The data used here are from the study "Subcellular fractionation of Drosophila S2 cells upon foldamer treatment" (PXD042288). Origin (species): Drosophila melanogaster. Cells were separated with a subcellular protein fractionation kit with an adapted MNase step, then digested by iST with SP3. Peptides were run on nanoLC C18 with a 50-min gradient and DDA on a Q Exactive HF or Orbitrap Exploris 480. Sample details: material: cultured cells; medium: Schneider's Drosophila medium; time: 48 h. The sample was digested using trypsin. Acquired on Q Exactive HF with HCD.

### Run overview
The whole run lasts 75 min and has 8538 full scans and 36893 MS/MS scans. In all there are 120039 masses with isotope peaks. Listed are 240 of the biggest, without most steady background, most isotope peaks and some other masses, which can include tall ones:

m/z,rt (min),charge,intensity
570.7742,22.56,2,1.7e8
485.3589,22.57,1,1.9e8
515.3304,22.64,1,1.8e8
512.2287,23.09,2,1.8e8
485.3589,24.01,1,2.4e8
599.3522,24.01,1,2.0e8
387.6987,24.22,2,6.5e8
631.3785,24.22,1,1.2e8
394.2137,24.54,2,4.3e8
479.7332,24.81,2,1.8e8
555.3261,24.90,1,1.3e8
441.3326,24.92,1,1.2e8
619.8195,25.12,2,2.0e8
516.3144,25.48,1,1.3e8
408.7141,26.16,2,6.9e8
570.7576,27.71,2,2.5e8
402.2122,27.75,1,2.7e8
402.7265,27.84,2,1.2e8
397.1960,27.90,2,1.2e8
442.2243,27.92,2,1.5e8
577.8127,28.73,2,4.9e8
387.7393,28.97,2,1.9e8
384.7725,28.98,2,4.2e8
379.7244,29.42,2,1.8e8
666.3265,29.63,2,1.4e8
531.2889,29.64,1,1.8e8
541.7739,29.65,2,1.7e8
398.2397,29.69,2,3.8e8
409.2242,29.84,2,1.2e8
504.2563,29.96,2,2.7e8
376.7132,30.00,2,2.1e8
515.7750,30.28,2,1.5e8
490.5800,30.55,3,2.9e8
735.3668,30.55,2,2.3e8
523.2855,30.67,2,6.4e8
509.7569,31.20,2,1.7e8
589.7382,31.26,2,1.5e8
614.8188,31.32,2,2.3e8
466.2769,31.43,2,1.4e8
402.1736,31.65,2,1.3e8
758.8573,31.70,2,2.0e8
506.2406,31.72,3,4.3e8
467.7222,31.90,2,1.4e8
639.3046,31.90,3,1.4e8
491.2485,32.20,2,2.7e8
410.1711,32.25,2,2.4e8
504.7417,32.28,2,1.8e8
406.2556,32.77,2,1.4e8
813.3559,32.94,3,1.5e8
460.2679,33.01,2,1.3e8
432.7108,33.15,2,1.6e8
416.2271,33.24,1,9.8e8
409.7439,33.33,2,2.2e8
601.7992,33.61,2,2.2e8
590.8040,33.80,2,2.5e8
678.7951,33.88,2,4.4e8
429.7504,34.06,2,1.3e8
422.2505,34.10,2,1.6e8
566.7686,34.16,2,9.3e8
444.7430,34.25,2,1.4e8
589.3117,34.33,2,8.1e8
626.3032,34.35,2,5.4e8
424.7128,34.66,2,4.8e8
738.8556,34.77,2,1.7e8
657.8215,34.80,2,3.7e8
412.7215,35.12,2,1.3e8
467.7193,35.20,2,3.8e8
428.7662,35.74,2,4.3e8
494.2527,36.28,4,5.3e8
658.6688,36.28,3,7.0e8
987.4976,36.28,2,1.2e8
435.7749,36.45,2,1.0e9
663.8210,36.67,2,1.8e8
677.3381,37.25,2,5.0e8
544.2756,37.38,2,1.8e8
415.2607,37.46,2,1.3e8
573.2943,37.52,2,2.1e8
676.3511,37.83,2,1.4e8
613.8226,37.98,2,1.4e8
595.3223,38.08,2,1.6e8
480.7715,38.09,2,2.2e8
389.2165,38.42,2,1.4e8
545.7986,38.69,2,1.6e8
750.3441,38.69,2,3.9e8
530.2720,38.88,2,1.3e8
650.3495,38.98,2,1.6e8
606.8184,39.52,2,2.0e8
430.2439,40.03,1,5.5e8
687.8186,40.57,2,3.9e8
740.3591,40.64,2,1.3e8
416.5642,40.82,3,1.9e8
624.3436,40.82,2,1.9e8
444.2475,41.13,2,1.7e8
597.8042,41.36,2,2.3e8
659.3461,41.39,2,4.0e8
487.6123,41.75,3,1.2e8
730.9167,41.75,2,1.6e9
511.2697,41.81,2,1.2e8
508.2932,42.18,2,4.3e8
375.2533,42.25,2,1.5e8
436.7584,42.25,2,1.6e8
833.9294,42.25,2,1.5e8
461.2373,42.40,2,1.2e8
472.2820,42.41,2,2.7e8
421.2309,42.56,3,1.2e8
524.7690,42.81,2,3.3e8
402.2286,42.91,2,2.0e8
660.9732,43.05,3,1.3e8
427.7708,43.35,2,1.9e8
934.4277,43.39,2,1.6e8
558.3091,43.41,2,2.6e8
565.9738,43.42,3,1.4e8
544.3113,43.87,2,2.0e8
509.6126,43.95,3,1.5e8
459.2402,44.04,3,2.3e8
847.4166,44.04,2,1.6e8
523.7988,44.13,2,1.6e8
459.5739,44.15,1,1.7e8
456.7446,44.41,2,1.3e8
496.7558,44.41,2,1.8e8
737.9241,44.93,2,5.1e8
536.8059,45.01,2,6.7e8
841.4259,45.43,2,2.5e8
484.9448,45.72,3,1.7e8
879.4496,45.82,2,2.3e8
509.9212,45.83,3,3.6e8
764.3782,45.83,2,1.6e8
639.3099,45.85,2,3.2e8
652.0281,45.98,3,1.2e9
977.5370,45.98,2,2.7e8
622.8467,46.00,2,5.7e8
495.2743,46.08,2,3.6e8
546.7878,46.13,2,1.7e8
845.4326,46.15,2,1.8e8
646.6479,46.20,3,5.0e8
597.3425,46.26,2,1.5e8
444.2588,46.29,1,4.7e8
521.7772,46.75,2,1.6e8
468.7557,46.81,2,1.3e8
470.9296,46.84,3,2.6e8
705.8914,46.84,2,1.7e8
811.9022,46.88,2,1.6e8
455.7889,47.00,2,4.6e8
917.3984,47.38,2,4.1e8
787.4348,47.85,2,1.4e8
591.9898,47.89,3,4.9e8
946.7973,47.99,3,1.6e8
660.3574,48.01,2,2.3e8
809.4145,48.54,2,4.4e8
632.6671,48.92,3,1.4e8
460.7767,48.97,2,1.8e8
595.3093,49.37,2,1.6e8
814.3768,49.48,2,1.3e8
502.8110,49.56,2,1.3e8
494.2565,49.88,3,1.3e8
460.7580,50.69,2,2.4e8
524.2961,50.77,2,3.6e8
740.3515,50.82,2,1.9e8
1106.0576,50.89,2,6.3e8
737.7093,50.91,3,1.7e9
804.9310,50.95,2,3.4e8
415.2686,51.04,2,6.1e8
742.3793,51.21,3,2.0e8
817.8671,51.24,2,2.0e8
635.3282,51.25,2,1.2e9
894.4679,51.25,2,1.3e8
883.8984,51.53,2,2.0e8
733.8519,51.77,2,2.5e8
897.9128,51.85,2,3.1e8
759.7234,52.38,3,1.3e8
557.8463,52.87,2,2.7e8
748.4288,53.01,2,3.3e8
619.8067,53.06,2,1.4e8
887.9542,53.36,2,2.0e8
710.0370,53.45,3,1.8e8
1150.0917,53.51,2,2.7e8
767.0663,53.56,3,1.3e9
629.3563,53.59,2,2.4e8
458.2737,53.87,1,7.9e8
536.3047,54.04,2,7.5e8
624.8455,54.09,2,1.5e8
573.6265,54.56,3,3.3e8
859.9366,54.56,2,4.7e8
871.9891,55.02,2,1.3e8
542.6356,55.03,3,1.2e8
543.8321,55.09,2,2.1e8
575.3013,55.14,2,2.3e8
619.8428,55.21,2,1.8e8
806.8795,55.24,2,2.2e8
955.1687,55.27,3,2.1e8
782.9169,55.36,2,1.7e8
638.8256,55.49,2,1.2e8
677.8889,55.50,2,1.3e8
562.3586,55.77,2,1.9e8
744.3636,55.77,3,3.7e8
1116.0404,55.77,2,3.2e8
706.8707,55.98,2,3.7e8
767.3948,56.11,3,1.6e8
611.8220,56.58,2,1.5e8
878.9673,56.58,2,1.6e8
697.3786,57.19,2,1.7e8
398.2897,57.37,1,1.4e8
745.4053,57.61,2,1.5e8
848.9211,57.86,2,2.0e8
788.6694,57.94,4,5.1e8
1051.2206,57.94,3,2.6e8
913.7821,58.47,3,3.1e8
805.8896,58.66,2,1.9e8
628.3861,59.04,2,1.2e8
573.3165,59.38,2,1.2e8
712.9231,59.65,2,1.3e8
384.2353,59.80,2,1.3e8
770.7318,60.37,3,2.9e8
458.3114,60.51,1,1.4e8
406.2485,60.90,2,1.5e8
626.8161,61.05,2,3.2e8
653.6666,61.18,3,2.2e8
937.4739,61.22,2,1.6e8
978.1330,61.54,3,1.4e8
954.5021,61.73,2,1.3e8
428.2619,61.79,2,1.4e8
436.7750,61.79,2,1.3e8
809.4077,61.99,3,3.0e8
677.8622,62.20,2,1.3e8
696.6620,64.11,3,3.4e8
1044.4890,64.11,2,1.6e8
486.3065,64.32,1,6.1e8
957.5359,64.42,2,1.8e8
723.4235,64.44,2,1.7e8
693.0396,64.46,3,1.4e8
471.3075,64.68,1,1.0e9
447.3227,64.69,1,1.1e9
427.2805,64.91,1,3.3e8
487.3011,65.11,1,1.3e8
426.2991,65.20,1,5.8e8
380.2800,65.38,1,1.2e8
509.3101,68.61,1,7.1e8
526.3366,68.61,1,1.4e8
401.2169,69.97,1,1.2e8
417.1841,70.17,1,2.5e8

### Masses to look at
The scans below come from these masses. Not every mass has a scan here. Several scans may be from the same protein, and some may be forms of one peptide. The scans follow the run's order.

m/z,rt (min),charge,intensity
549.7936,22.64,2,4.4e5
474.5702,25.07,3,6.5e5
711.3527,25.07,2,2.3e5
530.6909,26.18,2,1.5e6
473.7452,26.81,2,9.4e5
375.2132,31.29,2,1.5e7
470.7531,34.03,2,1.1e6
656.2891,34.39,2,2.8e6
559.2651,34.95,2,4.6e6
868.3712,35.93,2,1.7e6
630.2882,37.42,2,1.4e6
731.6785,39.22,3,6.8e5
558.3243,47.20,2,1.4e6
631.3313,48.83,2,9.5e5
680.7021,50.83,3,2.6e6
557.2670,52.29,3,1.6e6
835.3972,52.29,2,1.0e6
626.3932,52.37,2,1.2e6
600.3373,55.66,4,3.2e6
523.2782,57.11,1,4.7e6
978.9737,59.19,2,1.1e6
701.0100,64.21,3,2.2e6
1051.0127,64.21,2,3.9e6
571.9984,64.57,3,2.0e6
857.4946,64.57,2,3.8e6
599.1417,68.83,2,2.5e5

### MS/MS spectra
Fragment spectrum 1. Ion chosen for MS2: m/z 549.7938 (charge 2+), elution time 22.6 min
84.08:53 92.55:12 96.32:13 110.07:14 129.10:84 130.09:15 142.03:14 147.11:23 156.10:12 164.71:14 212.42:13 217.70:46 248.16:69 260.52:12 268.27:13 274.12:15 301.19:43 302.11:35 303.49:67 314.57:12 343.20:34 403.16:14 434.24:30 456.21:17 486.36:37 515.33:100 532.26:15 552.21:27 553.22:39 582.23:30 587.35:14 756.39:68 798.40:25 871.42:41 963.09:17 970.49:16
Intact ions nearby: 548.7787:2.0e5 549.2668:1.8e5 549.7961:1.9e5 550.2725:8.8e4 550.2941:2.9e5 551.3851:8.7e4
Peak labels:
| m/z | ion |
|---|---|
| 147.11 | y1 +K |
| 301.19 | y3 +PG |
| 756.39 | y8 |
| 871.42 | y9 +D |
| 970.49 | y10 +V |
| 343.20 | b3 +KVD |
| 798.40 | b8 |
| 129.10 | y1-H2O |
| 130.09 | y1-NH3 |
| 456.21 | int PATGE |
| 84.08 | imm(K-NH3) |
Assignment: KVDPATGEPGK
ID confidence: secure
Alternative assignments: none

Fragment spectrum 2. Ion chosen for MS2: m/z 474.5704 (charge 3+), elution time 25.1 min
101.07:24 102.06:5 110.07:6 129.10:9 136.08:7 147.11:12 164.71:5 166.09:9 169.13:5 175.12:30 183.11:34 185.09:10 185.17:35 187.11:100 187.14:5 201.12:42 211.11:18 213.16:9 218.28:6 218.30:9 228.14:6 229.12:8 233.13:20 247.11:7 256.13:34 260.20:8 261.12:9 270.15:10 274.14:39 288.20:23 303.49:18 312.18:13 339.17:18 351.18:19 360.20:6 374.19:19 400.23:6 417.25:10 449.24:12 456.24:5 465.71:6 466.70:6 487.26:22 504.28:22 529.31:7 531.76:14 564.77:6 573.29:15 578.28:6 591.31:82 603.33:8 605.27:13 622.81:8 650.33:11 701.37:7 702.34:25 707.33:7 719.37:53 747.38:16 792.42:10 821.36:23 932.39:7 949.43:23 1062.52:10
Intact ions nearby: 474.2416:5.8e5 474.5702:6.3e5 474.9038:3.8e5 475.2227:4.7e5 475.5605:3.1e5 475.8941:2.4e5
Peak labels:
| m/z | ion |
|---|---|
| 175.12 | y1 +R |
| 312.18 | y2 +H |
| 449.24 | y3 +H |
| 578.28 | y4 +E |
| 707.33 | y5 +E |
| 821.36 | y6 +N |
| 949.43 | y7 +Q |
| 1062.52 | y8 +I |
| 531.76 | y8(2+) |
| 605.27 | y9(2+) +M[Oxidation] |
| 213.16 | b2 +IV |
| 360.20 | b3 +M[Oxidation] |
| 932.39 | y7-NH3 |
| 466.70 | y7-NH3(2+) |
| 185.17 | a2 |
| 101.07 | imm(Q) |
| 102.06 | imm(E) |
| 110.07 | imm(H) |
Assignment: IVM[Oxidation]IQNEEHHR
ID confidence: secure
Alternative assignments: none
Another precursor seems to contribute: EVQSSELR (2+), giving b2 229.12, y2 288.20, y3 417.25, y4 504.28, y5 591.31, y6 719.37

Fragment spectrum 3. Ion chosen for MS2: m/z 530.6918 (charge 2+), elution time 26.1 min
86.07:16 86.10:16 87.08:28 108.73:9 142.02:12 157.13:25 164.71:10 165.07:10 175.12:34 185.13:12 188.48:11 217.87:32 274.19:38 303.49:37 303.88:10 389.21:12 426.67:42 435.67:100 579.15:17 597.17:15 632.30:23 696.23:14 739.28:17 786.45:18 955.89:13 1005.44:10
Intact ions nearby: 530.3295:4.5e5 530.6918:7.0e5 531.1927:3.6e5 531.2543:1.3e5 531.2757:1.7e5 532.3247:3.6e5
Peak labels: none
Assignment: no peptide assigned

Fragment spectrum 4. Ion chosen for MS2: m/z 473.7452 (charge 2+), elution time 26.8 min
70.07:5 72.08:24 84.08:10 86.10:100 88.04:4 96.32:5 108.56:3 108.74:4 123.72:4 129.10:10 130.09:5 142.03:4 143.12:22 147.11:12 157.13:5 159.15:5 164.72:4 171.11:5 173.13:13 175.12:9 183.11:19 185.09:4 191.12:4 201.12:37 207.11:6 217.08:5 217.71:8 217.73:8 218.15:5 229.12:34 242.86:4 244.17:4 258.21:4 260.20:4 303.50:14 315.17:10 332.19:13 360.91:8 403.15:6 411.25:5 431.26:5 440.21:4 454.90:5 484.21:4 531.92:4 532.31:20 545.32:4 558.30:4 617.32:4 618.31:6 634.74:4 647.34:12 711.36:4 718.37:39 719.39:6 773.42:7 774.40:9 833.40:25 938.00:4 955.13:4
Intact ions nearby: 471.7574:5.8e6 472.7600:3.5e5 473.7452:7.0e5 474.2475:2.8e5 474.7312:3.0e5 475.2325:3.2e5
Peak labels:
| m/z | ion |
|---|---|
| 147.11 | y1 +K |
| 218.15 | y2 +A |
| 332.19 | y3 +N |
| 431.26 | y4 +V |
| 532.31 | y5 +T |
| 647.34 | y6 +D |
| 718.37 | y7 +A |
| 833.40 | y8 +D |
| 229.12 | b2 +LD |
| 129.10 | y1-H2O |
| 130.09 | y1-NH3 |
| 315.17 | y3-NH3 |
| 201.12 | a2 |
| 217.08 | int DT |
| 403.15 | int DADT |
| 72.08 | imm(V) |
| 84.08 | imm(K-NH3) |
| 86.10 | imm(L/I) |
| 88.04 | imm(D) |
Assignment: LDADTVNAK
ID confidence: secure
Alternative assignments: none

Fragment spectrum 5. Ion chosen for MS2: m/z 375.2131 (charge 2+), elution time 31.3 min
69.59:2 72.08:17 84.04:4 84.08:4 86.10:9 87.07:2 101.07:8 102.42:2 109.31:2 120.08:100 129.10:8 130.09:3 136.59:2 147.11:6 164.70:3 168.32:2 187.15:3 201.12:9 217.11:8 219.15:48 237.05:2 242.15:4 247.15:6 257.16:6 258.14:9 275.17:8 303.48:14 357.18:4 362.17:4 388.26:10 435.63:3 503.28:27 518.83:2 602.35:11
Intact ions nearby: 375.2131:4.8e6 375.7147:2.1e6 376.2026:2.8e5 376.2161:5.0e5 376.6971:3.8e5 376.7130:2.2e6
Peak labels:
| m/z | ion |
|---|---|
| 147.11 | y1 +K |
| 388.26 | y4 +ALG |
| 503.28 | y5 +D |
| 247.15 | b2 +VF |
| 362.17 | b3 +D |
| 129.10 | y1-H2O |
| 130.09 | y1-NH3 |
| 219.15 | a2 |
| 242.15 | int ALG |
| 357.18 | int DALG |
| 72.08 | imm(V) |
| 84.08 | imm(K-NH3) |
| 86.10 | imm(L/I) |
| 120.08 | imm(F) |
Assignment: VFDALGK
ID confidence: favoured
Alternative assignments: none

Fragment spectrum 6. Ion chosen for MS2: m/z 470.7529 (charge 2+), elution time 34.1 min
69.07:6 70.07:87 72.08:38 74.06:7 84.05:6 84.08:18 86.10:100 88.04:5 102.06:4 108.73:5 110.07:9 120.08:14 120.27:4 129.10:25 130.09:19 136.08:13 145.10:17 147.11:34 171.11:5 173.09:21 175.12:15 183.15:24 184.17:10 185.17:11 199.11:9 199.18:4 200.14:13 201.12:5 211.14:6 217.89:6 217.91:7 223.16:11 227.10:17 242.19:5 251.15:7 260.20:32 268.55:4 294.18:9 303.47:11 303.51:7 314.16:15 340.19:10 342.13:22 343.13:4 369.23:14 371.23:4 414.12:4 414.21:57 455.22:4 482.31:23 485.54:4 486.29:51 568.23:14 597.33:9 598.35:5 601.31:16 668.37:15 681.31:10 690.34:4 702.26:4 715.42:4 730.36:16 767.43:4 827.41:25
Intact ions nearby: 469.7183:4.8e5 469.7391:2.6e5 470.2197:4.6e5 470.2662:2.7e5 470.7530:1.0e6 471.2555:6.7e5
Peak labels:
| m/z | ion |
|---|---|
| 147.11 | y1 +K |
| 260.20 | y2 +L |
| 486.29 | y4 +PE |
| 730.36 | y6 +ED |
| 827.41 | y7 +P |
| 414.21 | y7(2+) |
| 211.14 | b2 +IP |
| 340.19 | b3 +E |
| 455.22 | b4 +D |
| 681.31 | b6 +PE |
| 129.10 | y1-H2O |
| 130.09 | y1-NH3 |
| 242.19 | y2-H2O |
| 371.23 | y3-H2O |
| 183.15 | a2 |
| 199.11 | int PE-CO |
| 227.10 | int PE |
| 342.13 | int PED |
| 568.23 | int PEDPE |
| 70.07 | imm(P) |
| 84.05 | imm(E-H2O) |
| 84.08 | imm(K-NH3) |
| 86.10 | imm(L/I) |
| 88.04 | imm(D) |
| 102.06 | imm(E) |
Assignment: IPEDPELK
ID confidence: secure
Alternative assignments: none

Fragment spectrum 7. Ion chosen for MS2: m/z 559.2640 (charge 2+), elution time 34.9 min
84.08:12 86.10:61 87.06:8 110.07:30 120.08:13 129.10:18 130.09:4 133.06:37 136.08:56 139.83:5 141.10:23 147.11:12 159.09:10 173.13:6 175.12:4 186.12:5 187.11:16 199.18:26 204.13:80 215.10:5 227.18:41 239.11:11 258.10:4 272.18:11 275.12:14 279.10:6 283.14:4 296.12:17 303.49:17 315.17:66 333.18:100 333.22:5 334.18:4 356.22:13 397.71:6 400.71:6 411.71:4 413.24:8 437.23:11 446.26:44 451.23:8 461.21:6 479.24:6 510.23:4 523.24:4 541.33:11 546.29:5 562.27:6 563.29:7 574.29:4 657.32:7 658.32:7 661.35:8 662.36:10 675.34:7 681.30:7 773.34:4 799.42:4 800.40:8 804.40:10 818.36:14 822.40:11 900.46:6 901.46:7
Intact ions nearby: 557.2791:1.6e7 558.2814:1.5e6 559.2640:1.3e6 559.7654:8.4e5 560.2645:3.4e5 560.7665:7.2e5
Peak labels: none
Assignment: none found

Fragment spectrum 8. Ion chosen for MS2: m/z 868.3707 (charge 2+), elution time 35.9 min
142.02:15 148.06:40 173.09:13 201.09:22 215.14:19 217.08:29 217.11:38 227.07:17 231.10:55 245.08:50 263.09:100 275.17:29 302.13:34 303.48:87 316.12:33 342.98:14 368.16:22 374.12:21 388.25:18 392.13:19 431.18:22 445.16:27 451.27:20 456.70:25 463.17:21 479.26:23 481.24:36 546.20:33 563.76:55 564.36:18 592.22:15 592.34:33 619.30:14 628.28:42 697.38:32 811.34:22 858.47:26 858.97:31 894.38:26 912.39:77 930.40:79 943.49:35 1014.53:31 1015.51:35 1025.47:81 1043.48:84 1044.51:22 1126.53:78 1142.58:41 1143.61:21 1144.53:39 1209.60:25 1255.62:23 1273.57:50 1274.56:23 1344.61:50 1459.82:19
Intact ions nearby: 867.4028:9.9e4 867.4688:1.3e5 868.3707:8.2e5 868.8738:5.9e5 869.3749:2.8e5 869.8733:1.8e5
Peak labels:
| m/z | ion |
|---|---|
| 148.06 | y1 +E |
| 263.09 | y2 +D |
| 392.13 | y3 +E |
| 463.17 | y4 +A |
| 231.10 | b2 +ET |
| 368.16 | b3 +H |
| 481.24 | b4 +I |
| 628.28 | b5 +M[Oxidation] |
| 930.40 | b8 +NST |
| 1043.48 | b9 +I |
| 1144.53 | b10 +T |
| 1273.57 | b11 +E |
| 1344.61 | b12 +A |
| 245.08 | y2-H2O |
| 374.12 | y3-H2O |
| 445.16 | y4-H2O |
| 811.34 | b7-H2O |
| 912.39 | b8-H2O |
| 456.70 | b8-H2O(2+) |
| 1025.47 | b9-H2O |
| 1126.53 | b10-H2O |
| 563.76 | b10-H2O(2+) |
| 201.09 | int EA |
| 215.14 | int TI |
| 302.13 | int TEA |
| 316.12 | int AED |
| 431.18 | int TEAE |
Assignment: ETHIM[Oxidation]NSTITEAEDE
ID confidence: secure
Alternative assignments: none

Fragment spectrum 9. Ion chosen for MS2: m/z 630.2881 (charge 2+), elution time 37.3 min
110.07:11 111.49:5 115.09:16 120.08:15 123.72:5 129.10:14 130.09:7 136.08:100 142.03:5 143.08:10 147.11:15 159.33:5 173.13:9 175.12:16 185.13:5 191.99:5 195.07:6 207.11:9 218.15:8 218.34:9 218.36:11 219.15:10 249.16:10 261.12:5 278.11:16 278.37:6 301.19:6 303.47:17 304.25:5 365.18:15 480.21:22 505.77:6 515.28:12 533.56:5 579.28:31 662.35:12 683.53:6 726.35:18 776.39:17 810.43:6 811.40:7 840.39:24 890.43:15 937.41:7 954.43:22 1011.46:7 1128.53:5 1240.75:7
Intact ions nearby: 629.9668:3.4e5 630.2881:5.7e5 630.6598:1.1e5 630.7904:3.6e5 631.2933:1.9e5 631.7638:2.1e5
Peak labels:
| m/z | ion |
|---|---|
| 147.11 | y1 +K |
| 218.15 | y2 +A |
| 365.18 | y3 +M[Oxidation] |
| 480.21 | y4 +D |
| 579.28 | y5 +V |
| 726.35 | y6 +F |
| 840.39 | y7 +N |
| 954.43 | y8 +N |
| 143.08 | b2 +AA |
| 129.10 | y1-H2O |
| 130.09 | y1-NH3 |
| 301.19 | y3-CH4SO |
| 515.28 | y5-CH4SO |
| 662.35 | y6-CH4SO |
| 776.39 | y7-CH4SO |
| 890.43 | y8-CH4SO |
| 937.41 | y8-NH3 |
| 115.09 | a2 |
| 278.11 | int YN |
| 120.08 | imm(F) |
| 136.08 | imm(Y) |
Assignment: AAYNNFVDM[Oxidation]AK
ID confidence: secure
Alternative assignments: none

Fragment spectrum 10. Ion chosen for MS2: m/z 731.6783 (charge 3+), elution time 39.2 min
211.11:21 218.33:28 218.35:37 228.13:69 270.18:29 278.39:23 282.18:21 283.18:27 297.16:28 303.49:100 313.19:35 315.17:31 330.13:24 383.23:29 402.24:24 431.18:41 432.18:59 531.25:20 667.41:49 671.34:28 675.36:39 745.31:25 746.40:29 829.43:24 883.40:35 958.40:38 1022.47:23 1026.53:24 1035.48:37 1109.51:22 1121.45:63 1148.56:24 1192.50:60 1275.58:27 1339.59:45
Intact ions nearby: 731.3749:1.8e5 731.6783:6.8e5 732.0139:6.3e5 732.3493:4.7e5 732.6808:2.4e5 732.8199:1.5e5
Peak labels:
| m/z | ion |
|---|---|
| 675.36 | y5 |
| 746.40 | y6 +A |
| 1022.47 | y8 +EM[Oxidation] |
| 1109.51 | y9 +S |
| 1339.59 | y11 +TE |
| 883.40 | y16(2+) |
| 228.13 | b2 +LN |
| 315.17 | b3 +S |
| 829.43 | y7-CH4SO |
| 211.11 | b2-NH3 |
| 297.16 | b3-H2O |
Assignment: LNSLGPNASTESEM[Oxidation]ASYLHR
ID confidence: probable
Alternative assignments: none

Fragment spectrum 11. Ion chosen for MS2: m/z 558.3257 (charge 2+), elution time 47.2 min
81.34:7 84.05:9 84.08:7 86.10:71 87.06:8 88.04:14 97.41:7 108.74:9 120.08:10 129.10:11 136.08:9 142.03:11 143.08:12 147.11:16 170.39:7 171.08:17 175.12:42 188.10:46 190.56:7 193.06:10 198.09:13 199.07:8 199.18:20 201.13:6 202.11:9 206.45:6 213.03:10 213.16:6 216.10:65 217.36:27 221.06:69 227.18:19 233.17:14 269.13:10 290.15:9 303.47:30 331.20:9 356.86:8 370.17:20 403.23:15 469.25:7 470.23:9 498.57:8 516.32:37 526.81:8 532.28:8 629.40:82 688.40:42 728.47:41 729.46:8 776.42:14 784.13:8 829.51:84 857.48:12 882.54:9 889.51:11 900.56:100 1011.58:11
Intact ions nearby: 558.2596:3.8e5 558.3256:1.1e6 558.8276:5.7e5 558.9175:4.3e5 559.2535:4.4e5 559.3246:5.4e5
Peak labels:
| m/z | ion |
|---|---|
| 175.12 | y1 +R |
| 290.15 | y2 +D |
| 403.23 | y3 +L |
| 516.32 | y4 +L |
| 629.40 | y5 +L |
| 728.47 | y6 +V |
| 829.51 | y7 +T |
| 900.56 | y8 +A |
| 216.10 | b2 +NT |
| 882.54 | y8-H2O |
| 198.09 | b2-H2O |
| 199.07 | b2-NH3 |
| 269.13 | b3-H2O |
| 370.17 | b4-H2O |
| 469.25 | b5-H2O |
| 87.06 | a1 |
| 188.10 | a2 |
| 199.18 | int LL-CO |
| 201.13 | int TV |
| 213.16 | int VL |
| 227.18 | int LL |
| 86.10 | imm(L/I) |
| 88.04 | imm(D) |
Assignment: NTATVLLLDR
ID confidence: secure
Alternative assignments: none

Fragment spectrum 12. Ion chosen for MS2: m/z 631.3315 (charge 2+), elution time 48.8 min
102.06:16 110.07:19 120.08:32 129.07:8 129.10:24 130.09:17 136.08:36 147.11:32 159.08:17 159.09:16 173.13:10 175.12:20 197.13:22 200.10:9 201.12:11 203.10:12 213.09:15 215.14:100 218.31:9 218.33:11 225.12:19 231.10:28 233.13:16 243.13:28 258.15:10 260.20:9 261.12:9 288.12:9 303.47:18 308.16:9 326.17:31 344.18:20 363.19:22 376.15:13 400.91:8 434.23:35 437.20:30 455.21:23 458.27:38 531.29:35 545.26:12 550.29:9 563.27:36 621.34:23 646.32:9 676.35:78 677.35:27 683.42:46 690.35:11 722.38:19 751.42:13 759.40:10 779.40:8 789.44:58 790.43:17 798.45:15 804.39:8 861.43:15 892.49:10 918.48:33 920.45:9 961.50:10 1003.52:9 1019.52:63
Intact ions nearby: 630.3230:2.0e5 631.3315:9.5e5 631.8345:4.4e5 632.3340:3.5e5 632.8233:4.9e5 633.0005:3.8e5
Peak labels:
| m/z | ion |
|---|---|
| 147.11 | y1 +K |
| 363.19 | y3 +SE |
| 434.23 | y4 +A |
| 563.27 | y5 +E |
| 676.35 | y6 +L |
| 789.44 | y7 +L |
| 918.48 | y8 +E |
| 1019.52 | y9 +T |
| 243.13 | b2 +EL |
| 344.18 | b3 +T |
| 129.10 | y1-H2O |
| 130.09 | y1-NH3 |
| 258.15 | y2-H2O |
| 545.26 | y5-H2O |
| 225.12 | b2-H2O |
| 326.17 | b3-H2O |
| 455.21 | b4-H2O |
| 102.06 | a1 |
| 215.14 | a2 |
| 159.08 | int AS |
| 203.10 | int TE-CO |
| 213.09 | int TE-H2O |
| 231.10 | int TE |
| 288.12 | int EAS |
Assignment: ELTELLEASEK
ID confidence: secure
Alternative assignments: none

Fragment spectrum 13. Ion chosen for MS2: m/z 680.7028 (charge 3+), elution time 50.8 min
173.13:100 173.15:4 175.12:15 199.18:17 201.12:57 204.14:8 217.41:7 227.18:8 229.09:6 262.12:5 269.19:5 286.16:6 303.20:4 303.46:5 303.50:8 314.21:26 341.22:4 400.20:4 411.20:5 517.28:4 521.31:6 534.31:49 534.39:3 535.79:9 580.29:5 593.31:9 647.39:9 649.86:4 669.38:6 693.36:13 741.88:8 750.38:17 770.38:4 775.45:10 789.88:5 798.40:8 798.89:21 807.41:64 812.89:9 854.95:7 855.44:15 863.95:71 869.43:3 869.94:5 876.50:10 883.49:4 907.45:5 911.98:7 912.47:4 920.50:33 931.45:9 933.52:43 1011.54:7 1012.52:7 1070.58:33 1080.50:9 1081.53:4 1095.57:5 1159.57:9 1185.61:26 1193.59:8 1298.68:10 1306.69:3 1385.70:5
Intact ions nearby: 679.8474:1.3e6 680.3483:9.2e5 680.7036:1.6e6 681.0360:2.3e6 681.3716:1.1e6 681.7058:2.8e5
Peak labels:
| m/z | ion |
|---|---|
| 175.12 | y1 +R |
| 534.31 | y4 +PYV |
| 647.39 | y5 +L |
| 775.45 | y6 +Q |
| 876.50 | y7 +T |
| 933.52 | y8 +G |
| 1070.58 | y9 +H |
| 535.79 | y9(2+) |
| 1185.61 | y10 +D |
| 593.31 | y10(2+) |
| 1298.68 | y11 +L |
| 649.86 | y11(2+) |
| 693.36 | y12(2+) +S |
| 750.38 | y13(2+) +N |
| 807.41 | y14(2+) +N |
| 863.95 | y15(2+) +I |
| 920.50 | y16(2+) +I |
| 201.12 | b2 +SL |
| 314.21 | b3 +I |
| 517.28 | y4-NH3 |
| 741.88 | y13-NH3(2+) |
| 798.40 | y14-H2O(2+) |
| 798.89 | y14-NH3(2+) |
| 854.95 | y15-H2O(2+) |
| 855.44 | y15-NH3(2+) |
| 911.98 | y16-NH3(2+) |
| 173.13 | a2 |
| 199.18 | int LI-CO |
| 227.18 | int LI |
| 229.09 | int NN |
| 341.22 | int IIN |
Assignment: SLIINNSLDHGTQLPYVR
ID confidence: secure
Alternative assignments: none

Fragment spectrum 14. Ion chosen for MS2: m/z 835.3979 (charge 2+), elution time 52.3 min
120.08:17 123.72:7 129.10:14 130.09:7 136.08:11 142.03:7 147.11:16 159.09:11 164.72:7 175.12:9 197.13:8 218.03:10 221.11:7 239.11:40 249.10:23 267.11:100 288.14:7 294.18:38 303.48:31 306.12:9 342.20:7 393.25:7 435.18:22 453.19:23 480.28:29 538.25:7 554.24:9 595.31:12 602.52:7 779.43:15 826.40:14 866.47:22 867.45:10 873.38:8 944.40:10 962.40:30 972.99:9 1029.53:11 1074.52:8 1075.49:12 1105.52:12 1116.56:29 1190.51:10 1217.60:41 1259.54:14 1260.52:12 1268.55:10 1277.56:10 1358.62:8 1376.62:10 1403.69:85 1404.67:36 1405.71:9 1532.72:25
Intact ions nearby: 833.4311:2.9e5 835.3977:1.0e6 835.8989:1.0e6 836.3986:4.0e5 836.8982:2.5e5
Peak labels:
| m/z | ion |
|---|---|
| 147.11 | y1 +K |
| 294.18 | y2 +F |
| 393.25 | y3 +V |
| 480.28 | y4 +S |
| 595.31 | y5 +D |
| 779.43 | y7 +AI |
| 866.47 | y8 +S |
| 1029.53 | y9 +Y |
| 1116.56 | y10 +S |
| 1217.60 | y11 +T |
| 1403.69 | y12 +W |
| 1532.72 | y13 +E |
| 267.11 | b2 +HE |
| 453.19 | b3 +W |
| 554.24 | b4 +T |
| 962.40 | b8 |
| 1075.49 | b9 +I |
| 538.25 | b9(2+) |
| 1190.51 | b10 +D |
| 1277.56 | b11 +S |
| 1376.62 | b12 +V |
| 129.10 | y1-H2O |
| 130.09 | y1-NH3 |
| 249.10 | b2-H2O |
| 435.18 | b3-H2O |
| 944.40 | b8-H2O |
| 1259.54 | b11-H2O |
| 1358.62 | b12-H2O |
| 239.11 | a2 |
| 826.40 | prec-H2O(2+) |
| 288.14 | int WT |
| 120.08 | imm(F) |
| 136.08 | imm(Y) |
| 159.09 | imm(W) |
Assignment: HEWTSYSAIDSVFK
ID confidence: secure
Alternative assignments: none

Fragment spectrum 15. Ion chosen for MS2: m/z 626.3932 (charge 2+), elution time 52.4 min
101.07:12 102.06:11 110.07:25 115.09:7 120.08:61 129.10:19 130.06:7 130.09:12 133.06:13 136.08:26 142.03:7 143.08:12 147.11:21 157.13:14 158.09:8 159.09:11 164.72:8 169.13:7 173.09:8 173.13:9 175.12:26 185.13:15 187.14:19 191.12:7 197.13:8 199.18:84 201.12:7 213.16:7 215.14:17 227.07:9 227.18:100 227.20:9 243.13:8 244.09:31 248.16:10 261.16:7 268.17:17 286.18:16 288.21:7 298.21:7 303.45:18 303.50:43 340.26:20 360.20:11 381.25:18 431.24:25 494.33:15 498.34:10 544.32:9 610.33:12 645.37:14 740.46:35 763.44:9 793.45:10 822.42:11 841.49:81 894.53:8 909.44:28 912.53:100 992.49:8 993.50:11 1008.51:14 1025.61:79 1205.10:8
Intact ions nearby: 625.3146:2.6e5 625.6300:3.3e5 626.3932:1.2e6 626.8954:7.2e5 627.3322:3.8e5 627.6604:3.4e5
Peak labels:
| m/z | ion |
|---|---|
| 175.12 | y1 +R |
| 288.21 | y2 +L |
| 841.49 | y7 |
| 912.53 | y8 +A |
| 1025.61 | y9 +I |
| 227.18 | b2 +IL |
| 340.26 | b3 +I |
| 158.09 | y1-NH3 |
| 610.33 | y5-NH3 |
| 494.33 | b5-H2O |
| 199.18 | a2 |
| 157.13 | int IA-CO |
| 173.09 | int AT |
| 185.13 | int IA |
| 187.14 | int TL-CO |
| 197.13 | int TL-H2O |
| 215.14 | int TL |
| 268.17 | int IAT-H2O |
| 286.18 | int IAT |
| 298.21 | int LIA |
| 101.07 | imm(Q) |
Assignment: ILIATLPQNLR
ID confidence: secure
Alternative assignments: none

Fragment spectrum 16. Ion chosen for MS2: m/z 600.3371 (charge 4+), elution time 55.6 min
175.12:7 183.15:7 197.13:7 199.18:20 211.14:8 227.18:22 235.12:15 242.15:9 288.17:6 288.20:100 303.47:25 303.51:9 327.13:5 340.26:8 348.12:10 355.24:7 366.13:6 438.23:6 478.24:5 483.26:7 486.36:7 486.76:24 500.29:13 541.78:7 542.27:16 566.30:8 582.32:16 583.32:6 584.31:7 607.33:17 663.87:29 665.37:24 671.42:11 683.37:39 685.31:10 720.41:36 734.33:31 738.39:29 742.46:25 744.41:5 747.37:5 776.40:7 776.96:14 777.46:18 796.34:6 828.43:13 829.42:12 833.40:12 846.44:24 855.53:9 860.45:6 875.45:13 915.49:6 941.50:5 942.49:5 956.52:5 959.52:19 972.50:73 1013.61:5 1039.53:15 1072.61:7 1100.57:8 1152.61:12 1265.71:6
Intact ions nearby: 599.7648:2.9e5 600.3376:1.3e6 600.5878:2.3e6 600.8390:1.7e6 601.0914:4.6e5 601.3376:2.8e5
Peak labels: none
Assignment: no peptide assigned

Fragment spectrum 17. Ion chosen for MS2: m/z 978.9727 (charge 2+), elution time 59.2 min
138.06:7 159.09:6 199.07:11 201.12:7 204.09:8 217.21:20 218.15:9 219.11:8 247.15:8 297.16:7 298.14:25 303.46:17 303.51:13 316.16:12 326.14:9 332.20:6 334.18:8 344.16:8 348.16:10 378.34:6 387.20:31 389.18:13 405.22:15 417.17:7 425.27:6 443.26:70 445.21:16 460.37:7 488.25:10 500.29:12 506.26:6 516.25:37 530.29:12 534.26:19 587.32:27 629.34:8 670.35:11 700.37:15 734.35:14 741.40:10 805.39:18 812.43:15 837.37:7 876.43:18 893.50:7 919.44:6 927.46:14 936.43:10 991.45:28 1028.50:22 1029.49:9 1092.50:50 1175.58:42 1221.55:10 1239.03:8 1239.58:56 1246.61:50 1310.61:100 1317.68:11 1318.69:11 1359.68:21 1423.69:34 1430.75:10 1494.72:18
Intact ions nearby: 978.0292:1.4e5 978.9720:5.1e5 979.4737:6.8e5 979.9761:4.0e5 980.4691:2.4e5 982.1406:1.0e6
Peak labels:
| m/z | ion |
|---|---|
| 218.15 | y2 +AK |
| 443.26 | y4 +PQ |
| 530.29 | y5 +S |
| 587.32 | y6 +G |
| 734.35 | y7 +M[Oxidation] |
| 805.39 | y8 +A |
| 876.43 | y9 +A |
| 991.45 | y10 +D |
| 1092.50 | y11 +T |
| 1239.58 | y12 +F |
| 1310.61 | y13 +A |
| 1423.69 | y14 +I |
| 1494.72 | y15 +A |
| 316.16 | b3 +ESV |
| 534.26 | b5 +FA |
| 201.12 | y2-NH3 |
| 670.35 | y7-CH4SO |
| 812.43 | y9-CH4SO |
| 1028.50 | y11-CH4SO |
| 1221.55 | y12-H2O |
| 1246.61 | y13-CH4SO |
| 1359.68 | y14-CH4SO |
| 199.07 | b2-H2O |
| 298.14 | b3-H2O |
| 445.21 | b4-H2O |
| 516.25 | b5-H2O |
| 629.34 | b6-H2O |
| 700.37 | b7-H2O |
| 506.26 | a5 |
| 219.11 | int FA |
| 247.15 | int VF |
| 297.16 | int PQA |
| 332.20 | int FAI |
| 334.18 | int SVF |
| 405.22 | int SVFA |
Assignment: ESVFAIAFTDAAM[Oxidation]GSPQAK
ID confidence: secure
Alternative assignments: none

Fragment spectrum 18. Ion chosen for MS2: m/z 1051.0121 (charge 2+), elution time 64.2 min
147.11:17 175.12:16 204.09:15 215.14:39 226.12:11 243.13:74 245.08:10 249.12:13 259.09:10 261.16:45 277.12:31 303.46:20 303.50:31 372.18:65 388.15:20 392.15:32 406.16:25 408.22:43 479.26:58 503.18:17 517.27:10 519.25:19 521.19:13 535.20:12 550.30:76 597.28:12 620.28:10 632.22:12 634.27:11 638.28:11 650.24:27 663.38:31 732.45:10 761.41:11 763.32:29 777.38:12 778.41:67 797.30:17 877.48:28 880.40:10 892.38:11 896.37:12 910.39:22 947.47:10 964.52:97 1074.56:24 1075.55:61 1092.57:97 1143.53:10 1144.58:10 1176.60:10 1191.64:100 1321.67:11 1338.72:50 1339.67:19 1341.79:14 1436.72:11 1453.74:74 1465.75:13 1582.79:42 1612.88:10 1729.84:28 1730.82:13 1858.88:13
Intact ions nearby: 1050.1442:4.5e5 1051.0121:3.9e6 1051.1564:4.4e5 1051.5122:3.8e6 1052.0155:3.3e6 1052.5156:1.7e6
Peak labels:
| m/z | ion |
|---|---|
| 147.11 | y1 +K |
| 261.16 | y2 +N |
| 408.22 | y3 +F |
| 479.26 | y4 +A |
| 550.30 | y5 +A |
| 663.38 | y6 +I |
| 778.41 | y7 +D |
| 877.48 | y8 +V |
| 964.52 | y9 +S |
| 1092.57 | y10 +Q |
| 1191.64 | y11 +V |
| 1338.72 | y12 +F |
| 1453.74 | y13 +D |
| 1582.79 | y14 +E |
| 1729.84 | y15 +F |
| 1858.88 | y16 +E |
| 243.13 | b2 +IE |
| 372.18 | b3 +E |
| 519.25 | b4 +F |
| 763.32 | b6 +ED |
| 910.39 | b7 +F |
| 947.47 | y9-NH3 |
| 1074.56 | y10-H2O |
| 1075.55 | y10-NH3 |
| 1321.67 | y12-NH3 |
| 1436.72 | y13-NH3 |
| 892.38 | b7-H2O |
| 215.14 | a2 |
| 245.08 | int ED |
| 249.12 | int EF-CO |
| 277.12 | int EF |
| 388.15 | int EEF-H2O |
| 392.15 | int FED |
| 406.16 | int EEF |
| 521.19 | int EFED |
Assignment: IEEFEDFVQSVDIAAFNK
ID confidence: secure
Alternative assignments: none

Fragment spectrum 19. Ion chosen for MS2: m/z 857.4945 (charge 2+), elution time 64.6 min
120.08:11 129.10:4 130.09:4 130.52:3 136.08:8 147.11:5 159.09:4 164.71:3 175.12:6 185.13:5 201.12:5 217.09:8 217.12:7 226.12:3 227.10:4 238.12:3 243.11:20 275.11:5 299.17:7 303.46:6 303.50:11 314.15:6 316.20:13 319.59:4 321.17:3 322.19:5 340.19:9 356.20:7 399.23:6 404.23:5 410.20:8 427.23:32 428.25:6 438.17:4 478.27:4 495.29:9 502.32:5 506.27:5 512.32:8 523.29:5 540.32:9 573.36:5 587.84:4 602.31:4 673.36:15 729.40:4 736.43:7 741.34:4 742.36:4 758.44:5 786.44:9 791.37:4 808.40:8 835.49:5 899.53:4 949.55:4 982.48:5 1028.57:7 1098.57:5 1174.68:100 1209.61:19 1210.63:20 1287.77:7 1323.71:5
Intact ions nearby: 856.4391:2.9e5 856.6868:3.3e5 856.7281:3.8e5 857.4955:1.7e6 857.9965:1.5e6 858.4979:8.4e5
Peak labels:
| m/z | ion |
|---|---|
| 147.11 | y1 +K |
| 502.32 | y4 +LLE |
| 573.36 | y5 +A |
| 736.43 | y6 +Y |
| 835.49 | y7 +V |
| 1174.68 | y10 +PEI |
| 587.84 | y10(2+) |
| 1287.77 | y11 +I |
| 185.13 | b2 +LA |
| 299.17 | b3 +N |
| 427.23 | b4 +Q |
| 540.32 | b5 +I |
| 129.10 | y1-H2O |
| 130.09 | y1-NH3 |
| 410.20 | b4-NH3 |
| 523.29 | b5-NH3 |
| 399.23 | a4 |
| 512.32 | a5 |
| 314.15 | int ANQ |
| 340.19 | int IPE |
| 356.20 | int NQI |
| 673.36 | int PEIVYA |
| 136.08 | imm(Y) |
Assignment: LANQIPEIVYALLEK
ID confidence: secure
Alternative assignments: none

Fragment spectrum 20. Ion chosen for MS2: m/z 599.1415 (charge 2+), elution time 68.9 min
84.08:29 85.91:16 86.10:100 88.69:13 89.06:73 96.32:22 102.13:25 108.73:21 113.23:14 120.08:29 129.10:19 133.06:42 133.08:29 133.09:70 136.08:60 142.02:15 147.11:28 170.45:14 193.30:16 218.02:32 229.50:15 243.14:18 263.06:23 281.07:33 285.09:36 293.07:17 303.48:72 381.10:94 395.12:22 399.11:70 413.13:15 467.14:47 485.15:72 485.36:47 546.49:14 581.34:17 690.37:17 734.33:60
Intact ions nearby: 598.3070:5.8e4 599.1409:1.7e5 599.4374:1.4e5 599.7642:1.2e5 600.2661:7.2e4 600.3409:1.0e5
Peak labels: none
Assignment: no peptide assigned

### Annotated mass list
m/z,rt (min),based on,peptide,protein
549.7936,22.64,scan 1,KVDPATGEPGK,CG10038
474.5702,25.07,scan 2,IVM[Oxidation]IQNEEHHR,"Uncharacterized protein, isoform C (A8DY95)"
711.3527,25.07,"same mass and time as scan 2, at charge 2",IVM[Oxidation]IQNEEHHR,"Uncharacterized protein, isoform C (A8DY95)"
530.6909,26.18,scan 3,unassigned,-
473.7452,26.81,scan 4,LDADTVNAK,Ankrd49
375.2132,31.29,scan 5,VFDALGK (uncertain),"eEF1beta, if the peptide is right"
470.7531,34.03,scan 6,IPEDPELK,"Uncharacterized protein, isoform C (A8DY95)"
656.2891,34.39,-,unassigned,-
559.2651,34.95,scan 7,unassigned,-
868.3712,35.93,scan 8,ETHIM[Oxidation]NSTITEAEDE,"Uncharacterized protein, isoform C (A8DY95)"
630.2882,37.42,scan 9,AAYNNFVDM[Oxidation]AK,Ankrd49
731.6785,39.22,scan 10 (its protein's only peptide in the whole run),LNSLGPNASTESEM[Oxidation]ASYLHR,Shark (rests on one peptide)
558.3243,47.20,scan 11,NTATVLLLDR,Ankrd49
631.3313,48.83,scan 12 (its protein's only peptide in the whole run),ELTELLEASEK,Mgtor (rests on one peptide)
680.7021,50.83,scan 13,SLIINNSLDHGTQLPYVR,CG10038
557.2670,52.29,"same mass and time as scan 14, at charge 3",HEWTSYSAIDSVFK,CG10038
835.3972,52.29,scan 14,HEWTSYSAIDSVFK,CG10038
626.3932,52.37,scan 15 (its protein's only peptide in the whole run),ILIATLPQNLR,CG5641 (rests on one peptide)
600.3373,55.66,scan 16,unassigned,-
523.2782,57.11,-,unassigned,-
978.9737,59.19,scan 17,ESVFAIAFTDAAM[Oxidation]GSPQAK,CG10038
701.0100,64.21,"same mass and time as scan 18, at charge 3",IEEFEDFVQSVDIAAFNK,eEF1beta
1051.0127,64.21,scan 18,IEEFEDFVQSVDIAAFNK,eEF1beta
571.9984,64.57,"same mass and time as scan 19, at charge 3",LANQIPEIVYALLEK,CG10038
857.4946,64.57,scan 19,LANQIPEIVYALLEK,CG10038
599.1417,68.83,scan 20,unassigned,-

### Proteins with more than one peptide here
- Scans 1, 13, 14, 17 and 19: 5 peptides of FAM172 family protein homolog CG10038 (CG10038, Q95RN0). These scans cover residues 49-59, 80-94, 145-162, 241-259 and 299-312 of its 325 residues.
- Scans 2, 6 and 8: 3 peptides of Uncharacterized protein, isoform C (Dmel\CG11883, A8DY95). These scans cover residues 470-477, 761-771 and 778-792 of its 792 residues.
- Scans 4, 9 and 11: 3 peptides of Ankyrin repeat domain-containing protein 49 (Ankrd49, Q9V3Y0). These scans cover residues 70-78, 89-99 and 163-172 of its 215 residues.